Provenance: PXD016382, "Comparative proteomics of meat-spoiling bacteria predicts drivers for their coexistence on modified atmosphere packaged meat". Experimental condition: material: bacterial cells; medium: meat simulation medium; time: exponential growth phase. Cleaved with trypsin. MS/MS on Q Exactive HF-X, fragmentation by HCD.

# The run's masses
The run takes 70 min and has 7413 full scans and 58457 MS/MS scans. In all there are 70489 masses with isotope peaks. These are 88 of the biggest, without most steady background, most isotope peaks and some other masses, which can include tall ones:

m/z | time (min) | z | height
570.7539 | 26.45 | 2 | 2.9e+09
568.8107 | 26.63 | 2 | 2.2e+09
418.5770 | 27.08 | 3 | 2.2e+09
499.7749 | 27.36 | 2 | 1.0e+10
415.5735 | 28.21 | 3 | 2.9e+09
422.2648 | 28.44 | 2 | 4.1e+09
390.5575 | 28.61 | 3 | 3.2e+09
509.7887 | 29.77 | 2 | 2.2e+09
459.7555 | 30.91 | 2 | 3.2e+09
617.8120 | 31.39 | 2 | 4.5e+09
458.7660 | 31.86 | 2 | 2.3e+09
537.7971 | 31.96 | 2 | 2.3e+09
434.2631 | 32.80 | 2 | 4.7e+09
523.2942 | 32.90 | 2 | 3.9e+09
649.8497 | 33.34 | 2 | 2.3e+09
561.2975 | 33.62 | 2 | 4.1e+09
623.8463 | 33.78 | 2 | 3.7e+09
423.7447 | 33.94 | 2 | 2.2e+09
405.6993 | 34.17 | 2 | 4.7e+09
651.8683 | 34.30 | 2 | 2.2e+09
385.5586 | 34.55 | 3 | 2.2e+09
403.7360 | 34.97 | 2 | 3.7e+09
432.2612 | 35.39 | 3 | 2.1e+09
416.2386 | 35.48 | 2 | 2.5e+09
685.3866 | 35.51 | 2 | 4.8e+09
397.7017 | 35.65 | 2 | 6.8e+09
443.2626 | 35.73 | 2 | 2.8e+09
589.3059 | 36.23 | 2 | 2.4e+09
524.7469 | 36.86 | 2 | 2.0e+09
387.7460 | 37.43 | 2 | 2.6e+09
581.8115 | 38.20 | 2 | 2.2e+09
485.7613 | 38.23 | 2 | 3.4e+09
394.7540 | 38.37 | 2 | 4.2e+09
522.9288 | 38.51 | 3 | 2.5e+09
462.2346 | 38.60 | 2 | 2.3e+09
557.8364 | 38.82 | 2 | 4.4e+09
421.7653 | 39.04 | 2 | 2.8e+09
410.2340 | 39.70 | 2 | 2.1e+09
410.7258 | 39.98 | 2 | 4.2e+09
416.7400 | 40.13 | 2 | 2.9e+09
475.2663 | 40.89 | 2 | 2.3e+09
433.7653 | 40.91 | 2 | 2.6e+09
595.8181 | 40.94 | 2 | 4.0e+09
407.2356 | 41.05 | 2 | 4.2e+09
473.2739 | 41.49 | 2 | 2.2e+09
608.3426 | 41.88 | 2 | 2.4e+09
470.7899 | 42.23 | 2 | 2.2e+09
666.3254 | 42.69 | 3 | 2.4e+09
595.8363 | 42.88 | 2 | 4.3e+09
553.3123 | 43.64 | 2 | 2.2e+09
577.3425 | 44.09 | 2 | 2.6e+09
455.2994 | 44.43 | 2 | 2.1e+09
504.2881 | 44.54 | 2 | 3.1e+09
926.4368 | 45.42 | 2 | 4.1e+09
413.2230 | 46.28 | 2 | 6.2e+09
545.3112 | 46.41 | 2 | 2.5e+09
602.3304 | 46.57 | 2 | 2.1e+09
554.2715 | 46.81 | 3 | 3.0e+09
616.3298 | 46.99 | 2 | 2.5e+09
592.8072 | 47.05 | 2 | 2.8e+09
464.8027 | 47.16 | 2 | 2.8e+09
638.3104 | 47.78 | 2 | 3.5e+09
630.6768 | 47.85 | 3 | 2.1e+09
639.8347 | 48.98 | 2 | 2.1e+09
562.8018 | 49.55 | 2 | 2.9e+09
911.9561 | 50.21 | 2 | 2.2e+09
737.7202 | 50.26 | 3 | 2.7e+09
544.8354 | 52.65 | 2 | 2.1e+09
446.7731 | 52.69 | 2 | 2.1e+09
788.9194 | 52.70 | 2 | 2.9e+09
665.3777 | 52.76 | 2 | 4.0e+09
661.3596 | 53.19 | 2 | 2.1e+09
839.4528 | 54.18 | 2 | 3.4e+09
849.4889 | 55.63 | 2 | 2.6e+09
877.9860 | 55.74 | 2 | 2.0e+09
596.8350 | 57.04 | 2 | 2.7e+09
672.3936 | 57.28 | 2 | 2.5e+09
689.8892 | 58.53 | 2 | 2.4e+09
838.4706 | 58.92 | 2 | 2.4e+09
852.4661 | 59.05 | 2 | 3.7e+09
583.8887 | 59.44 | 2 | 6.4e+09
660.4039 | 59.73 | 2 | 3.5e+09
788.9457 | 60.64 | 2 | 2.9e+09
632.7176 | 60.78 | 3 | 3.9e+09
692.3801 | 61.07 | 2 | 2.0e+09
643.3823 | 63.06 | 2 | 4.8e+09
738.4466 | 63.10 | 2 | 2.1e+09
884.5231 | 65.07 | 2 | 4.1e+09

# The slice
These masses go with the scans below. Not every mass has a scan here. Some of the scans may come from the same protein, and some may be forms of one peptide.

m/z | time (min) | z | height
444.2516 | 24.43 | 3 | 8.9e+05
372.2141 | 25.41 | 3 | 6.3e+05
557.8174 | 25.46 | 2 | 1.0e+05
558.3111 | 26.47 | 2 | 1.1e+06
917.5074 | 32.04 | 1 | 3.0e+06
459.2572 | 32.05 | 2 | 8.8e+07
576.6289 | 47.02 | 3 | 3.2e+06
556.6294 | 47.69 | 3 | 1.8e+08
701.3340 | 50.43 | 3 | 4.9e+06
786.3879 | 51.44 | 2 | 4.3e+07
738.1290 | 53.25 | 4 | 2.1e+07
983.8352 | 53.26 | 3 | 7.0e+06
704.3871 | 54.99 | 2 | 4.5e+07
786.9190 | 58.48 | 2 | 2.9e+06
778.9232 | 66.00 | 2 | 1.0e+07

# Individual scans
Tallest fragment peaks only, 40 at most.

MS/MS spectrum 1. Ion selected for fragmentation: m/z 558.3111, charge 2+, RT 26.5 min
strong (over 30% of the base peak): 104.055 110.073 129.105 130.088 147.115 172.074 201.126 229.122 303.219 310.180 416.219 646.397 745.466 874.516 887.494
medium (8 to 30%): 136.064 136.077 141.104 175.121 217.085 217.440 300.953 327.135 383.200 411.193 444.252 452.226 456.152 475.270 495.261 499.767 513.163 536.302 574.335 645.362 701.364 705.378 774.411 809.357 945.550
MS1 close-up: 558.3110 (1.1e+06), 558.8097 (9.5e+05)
Peak assignments: y1 147.115, y4 416.219, y6 645.362, y7 774.411, y8 887.494, y8^2 444.252, b2 229.122, y1-18 129.105, y1-17 130.088, y9-18^2 499.767, a2 201.126
Interpretation: VEIETKPN[Deamidated]GK
Certainty: 0.70
Other contenders: other (confidence 0.30)
From: DNA gyrase subunit A (gyrA, A0A2X0Q2P5), if the peptide is right

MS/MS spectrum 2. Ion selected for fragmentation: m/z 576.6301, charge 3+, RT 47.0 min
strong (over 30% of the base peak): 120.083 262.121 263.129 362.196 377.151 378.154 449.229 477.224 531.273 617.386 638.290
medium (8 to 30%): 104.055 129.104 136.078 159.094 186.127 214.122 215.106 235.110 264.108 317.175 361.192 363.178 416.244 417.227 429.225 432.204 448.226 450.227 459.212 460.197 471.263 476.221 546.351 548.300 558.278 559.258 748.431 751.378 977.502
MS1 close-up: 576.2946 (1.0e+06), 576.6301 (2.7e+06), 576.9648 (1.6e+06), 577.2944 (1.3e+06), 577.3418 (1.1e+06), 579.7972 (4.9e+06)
Peak assignments: y4 450.227, y6 638.290, y7 751.378, b4 546.351, b5 617.386, b6 748.431, b8 977.502, y1-18 129.104, Imm-M 104.055, Imm-Y 136.078
Interpretation: RILYAMNDLGMTSDK
Certainty: 0.90
From: DNA gyrase subunit A (gyrA, A0A2X0Q2P5)

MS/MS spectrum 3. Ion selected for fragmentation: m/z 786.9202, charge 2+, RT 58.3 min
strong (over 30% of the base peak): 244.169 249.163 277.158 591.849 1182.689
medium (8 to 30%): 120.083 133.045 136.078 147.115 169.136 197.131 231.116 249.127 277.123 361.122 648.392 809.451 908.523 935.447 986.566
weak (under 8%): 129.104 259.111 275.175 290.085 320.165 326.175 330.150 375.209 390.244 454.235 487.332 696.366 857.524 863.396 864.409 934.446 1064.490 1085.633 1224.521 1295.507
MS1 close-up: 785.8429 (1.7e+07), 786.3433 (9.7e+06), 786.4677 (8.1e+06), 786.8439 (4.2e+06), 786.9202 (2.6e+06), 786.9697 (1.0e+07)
Peak assignments: b3 320.165, Imm-F 120.083, Imm-Y 136.078
Interpretation: TAFLDYAM[Oxidation]SVIVAR
Certainty: 0.60
Other contenders: other (confidence 0.40)
From: DNA gyrase subunit A (gyrA, A0A2X0Q2P5), if the peptide is right

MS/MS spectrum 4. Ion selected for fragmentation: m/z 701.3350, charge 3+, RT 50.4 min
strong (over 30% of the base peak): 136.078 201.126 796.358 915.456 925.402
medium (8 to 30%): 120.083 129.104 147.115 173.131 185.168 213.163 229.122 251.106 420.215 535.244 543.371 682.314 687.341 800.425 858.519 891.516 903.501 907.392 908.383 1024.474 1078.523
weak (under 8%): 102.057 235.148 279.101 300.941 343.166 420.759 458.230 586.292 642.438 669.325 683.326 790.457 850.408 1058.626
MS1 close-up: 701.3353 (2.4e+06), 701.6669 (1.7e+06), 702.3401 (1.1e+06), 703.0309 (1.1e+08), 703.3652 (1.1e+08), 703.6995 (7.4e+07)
Peak assignments: y1 147.115, y4 420.215, y5 535.244, y6 682.314, y7 796.358, y8 925.402, y9 1024.474, b2 229.122, b3 343.166, b5 586.292, b6 687.341, b7 800.425, b8 915.456, b8^2 458.230, b9 1078.523, y1-18 129.104, y8-18 907.392, y8-17 908.383, b6-18 669.325, a2 201.126, internal DY-28 251.106, internal DY 279.101, Imm-E 102.057, Imm-F 120.083, Imm-Y 136.078
Interpretation: DINKDTIDYVENFDGSEK
Certainty: 0.99
From: DNA gyrase subunit A (gyrA, A0A2X0Q2P5)

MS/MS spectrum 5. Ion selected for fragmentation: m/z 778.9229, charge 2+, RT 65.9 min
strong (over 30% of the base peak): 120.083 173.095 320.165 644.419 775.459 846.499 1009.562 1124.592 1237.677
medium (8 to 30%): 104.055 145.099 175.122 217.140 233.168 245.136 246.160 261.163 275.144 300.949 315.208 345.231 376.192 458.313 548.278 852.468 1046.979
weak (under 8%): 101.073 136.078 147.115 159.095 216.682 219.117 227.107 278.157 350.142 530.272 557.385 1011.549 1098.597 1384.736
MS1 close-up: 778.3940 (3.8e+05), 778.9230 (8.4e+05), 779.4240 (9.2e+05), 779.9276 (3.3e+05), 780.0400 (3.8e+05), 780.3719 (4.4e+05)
Peak assignments: y1 175.122, y2 246.160, y3 345.231, y4 458.313, y5 557.385, y6 644.419, y7 775.459, y8 846.499, y9 1009.562, y10 1124.592, y11 1237.677, y12 1384.736, b2 173.095, b3 320.165, b5 548.278, b5-18 530.272, a2 145.099, internal AF 219.117, internal FL-28 233.168, internal FL 261.163, internal DYA 350.142, internal FLD 376.192, Imm-M 104.055, Imm-F 120.083, Imm-Y 136.078
Interpretation: TAFLDYAMSVIVAR
Certainty: 0.99
From: DNA gyrase subunit A (gyrA, A0A2X0Q2P5)

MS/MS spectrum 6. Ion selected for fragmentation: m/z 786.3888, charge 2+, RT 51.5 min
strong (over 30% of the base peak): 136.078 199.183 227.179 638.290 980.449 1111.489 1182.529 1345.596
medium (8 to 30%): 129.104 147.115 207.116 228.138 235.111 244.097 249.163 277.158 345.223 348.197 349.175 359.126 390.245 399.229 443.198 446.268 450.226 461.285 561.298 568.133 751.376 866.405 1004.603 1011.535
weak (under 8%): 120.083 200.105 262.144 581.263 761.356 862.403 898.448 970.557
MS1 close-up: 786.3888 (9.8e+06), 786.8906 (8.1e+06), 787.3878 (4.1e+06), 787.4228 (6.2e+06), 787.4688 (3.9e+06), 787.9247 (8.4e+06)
Compared with scan 2, the neutral mass is about 156.11 Da lighter. The peaks in common include scan 2's y4, y6 and y7. Shifted by that mass: scan 2's b4 to 390.245 (b3 here), b5 to 461.285 (b4 here).
Peak assignments: y1 147.115, y2 262.144, y3 349.175, y4 450.226, y5 581.263, y6 638.290, y7 751.376, y8 866.405, y9 980.449, y10 1111.489, y11 1182.529, y12 1345.596, b2 227.179, b3 390.245, b4 461.285, y1-18 129.104, a2 199.183, internal YA-28 207.116, internal YA 235.111, internal LY-28 249.163, internal LY 277.158, internal LYA 348.197, Imm-Y 136.078
Interpretation: ILYAMNDLGMTSDK
Certainty: 0.99
From: DNA gyrase subunit A (gyrA, A0A2X0Q2P5)

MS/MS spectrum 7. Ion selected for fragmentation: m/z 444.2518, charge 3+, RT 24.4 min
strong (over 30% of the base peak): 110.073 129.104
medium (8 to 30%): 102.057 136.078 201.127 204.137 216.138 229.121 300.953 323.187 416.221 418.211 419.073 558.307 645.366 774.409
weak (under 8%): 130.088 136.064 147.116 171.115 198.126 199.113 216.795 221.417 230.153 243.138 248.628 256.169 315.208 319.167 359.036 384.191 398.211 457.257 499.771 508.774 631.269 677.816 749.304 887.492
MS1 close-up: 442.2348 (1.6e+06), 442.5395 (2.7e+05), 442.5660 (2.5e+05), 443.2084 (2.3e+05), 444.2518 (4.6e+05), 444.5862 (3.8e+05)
Peak assignments: y1 147.116, y2 204.137, y3 319.167, y4 416.221, y6 645.366, y6^2 323.187, y7 774.409, y8 887.492, y9^2 508.774, y10^2 558.307, b2 216.138, b3 315.208, y1-18 129.104, y1-17 130.088, y4-18 398.211, y9-18^2 499.771, b2-18 198.126, b2-17 199.113, Imm-E 102.057
Interpretation: SKVEIETKPN[Deamidated]GK
Certainty: 0.98
From: DNA gyrase subunit A (gyrA, A0A2X0Q2P5)

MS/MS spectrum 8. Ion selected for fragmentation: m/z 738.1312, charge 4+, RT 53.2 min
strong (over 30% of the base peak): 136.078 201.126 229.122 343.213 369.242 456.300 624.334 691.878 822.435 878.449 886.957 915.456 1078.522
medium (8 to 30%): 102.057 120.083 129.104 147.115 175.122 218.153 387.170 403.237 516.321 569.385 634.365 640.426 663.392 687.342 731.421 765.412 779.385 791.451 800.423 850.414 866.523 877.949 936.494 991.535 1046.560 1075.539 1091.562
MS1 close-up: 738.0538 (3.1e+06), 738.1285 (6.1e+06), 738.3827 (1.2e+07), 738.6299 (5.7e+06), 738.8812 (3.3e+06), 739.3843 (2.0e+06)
Compared with scan 4, the neutral mass is about 847.51 Da heavier. Shared peaks include scan 4's b2, b6, b7, b8 and b9.
Peak assignments: y1 175.122, y3 343.213, y4 456.300, y5 569.385, y6 640.426, y7^2 369.242, y8 866.523, y12^2 634.365, y13^2 691.878, y14^2 765.412, y15^2 822.435, y16^2 886.957, y17^2 936.494, y19^2 1075.539, b2 229.122, b6 687.342, b7 800.423, b8 915.456, b9 1078.522, y16-18^2 877.949, y16-17^2 878.449, a2 201.126, Imm-E 102.057, Imm-F 120.083, Imm-Y 136.078
Interpretation: DINKDTIDYVENFDGSEKEPAILPAR
Certainty: 0.99
From: DNA gyrase subunit A (gyrA, A0A2X0Q2P5)
Further peaks fit a co-eluting peptide: LGEHNIDVLEGNEQFINAAK (3+, m/z 737.72): y1 147.115, y2 218.153, y4 403.237, y5 516.321, y6 663.392, b7 779.385, y7 791.451, b9 991.535, y10 1091.562

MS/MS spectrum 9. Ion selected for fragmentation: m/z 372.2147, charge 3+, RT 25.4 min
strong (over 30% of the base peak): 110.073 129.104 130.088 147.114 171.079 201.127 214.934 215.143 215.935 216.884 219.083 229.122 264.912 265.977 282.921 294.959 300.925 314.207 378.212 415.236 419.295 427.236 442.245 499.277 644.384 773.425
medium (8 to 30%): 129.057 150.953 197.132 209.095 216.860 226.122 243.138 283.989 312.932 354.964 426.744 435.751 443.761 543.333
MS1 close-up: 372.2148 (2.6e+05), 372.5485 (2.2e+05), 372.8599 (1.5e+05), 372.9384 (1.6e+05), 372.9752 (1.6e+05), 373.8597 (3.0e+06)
Peak assignments: y1 147.114, y4 415.236, y5 543.333, y6 644.384, y7 773.425, y8^2 443.761, b2 229.122, y1-18 129.104, y1-17 130.088, y7-18^2 378.212, y9-18^2 499.277, a2 201.127
Interpretation: VEIETKPNGK
Certainty: 0.99
From: DNA gyrase subunit A (gyrA, A0A2X0Q2P5)

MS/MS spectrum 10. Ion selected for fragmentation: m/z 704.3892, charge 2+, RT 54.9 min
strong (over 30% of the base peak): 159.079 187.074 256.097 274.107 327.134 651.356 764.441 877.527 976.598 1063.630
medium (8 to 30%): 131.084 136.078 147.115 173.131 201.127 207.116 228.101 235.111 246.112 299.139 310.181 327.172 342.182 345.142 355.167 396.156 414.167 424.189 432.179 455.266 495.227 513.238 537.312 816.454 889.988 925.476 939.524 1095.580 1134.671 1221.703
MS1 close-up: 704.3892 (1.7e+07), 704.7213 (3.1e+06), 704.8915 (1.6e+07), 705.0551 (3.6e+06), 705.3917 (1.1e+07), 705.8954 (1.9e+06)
Peak assignments: y1 147.115, y2 310.181, y4 537.312, y5 651.356, y6 764.441, y7 877.527, y8 976.598, y9 1063.630, y10 1134.671, y11 1221.703, b2 187.074, b3 274.107, b4 345.142, b5 432.179, b3-18 256.097, b4-18 327.134, b5-18 414.167, b6-18 513.238, a2 159.079, a3 246.112, internal LNN 342.182, internal ILNN 455.266, Imm-Y 136.078
Interpretation: DASASVILNNLYK
Certainty: 0.99
From: DNA gyrase subunit A (gyrA, A0A2X0Q2P5)

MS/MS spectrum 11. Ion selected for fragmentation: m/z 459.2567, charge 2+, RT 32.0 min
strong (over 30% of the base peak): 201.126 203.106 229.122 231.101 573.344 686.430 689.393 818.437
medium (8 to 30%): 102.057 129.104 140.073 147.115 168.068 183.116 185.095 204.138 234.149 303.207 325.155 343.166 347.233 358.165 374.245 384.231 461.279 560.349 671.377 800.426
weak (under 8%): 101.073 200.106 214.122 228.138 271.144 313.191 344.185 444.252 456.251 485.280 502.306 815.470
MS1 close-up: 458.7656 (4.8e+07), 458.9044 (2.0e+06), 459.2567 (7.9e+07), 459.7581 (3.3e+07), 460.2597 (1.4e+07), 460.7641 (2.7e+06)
Peak assignments: y1 147.115, y2 234.149, y3 347.233, y4 461.279, y5 560.349, y6 689.393, y7 818.437, b2 229.122, b3 358.165, y1-18 129.104, y4-17 444.252, y6-18 671.377, y7-18 800.426, a2 201.126, internal VN 214.122, internal NL 228.138, internal EVN-18 325.155, internal EVN 343.166, internal EVNL 456.251, Imm-E 102.057
Interpretation: VEEVNLSK
Certainty: 0.99
From: DNA gyrase subunit A (gyrA, A0A2X0Q2P5)
Further peaks fit a co-eluting peptide: TELAQAVGK (2+, m/z 458.77): y2 204.138, b2 231.101, y3 303.207, b3 344.185, y4 374.245, y5 502.306, y6 573.344, y7 686.430, y8 815.470

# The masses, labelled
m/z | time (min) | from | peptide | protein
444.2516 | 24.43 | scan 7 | SKVEIETKPN[Deamidated]GK | gyrA
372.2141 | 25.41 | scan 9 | VEIETKPNGK | gyrA
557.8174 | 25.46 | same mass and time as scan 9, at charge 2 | VEIETKPNGK | gyrA
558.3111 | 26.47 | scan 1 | VEIETKPN[Deamidated]GK (uncertain) | gyrA, if the peptide is right
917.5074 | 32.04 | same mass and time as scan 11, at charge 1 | VEEVNLSK | gyrA
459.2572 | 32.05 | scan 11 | VEEVNLSK | gyrA
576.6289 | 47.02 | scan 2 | RILYAMNDLGMTSDK | gyrA
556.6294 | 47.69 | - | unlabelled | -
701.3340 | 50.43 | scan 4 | DINKDTIDYVENFDGSEK | gyrA
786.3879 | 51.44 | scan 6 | ILYAMNDLGMTSDK | gyrA
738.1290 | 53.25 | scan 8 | DINKDTIDYVENFDGSEKEPAILPAR | gyrA
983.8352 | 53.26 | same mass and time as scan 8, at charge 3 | DINKDTIDYVENFDGSEKEPAILPAR | gyrA
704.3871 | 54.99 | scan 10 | DASASVILNNLYK | gyrA
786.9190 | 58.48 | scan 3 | TAFLDYAM[Oxidation]SVIVAR (uncertain) | gyrA, if the peptide is right
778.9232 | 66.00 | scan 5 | TAFLDYAMSVIVAR | gyrA

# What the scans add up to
- Scans 2, 4, 5, 6, 7, 8, 9, 10 and 11: 9 peptides of DNA gyrase subunit A (gyrA, A0A2X0Q2P5). These scans cover residues 9-16, 20-33, 48-62, 138-163, 245-256 and 310-322 of its 847 residues. Scans 1 and 3 may belong here too.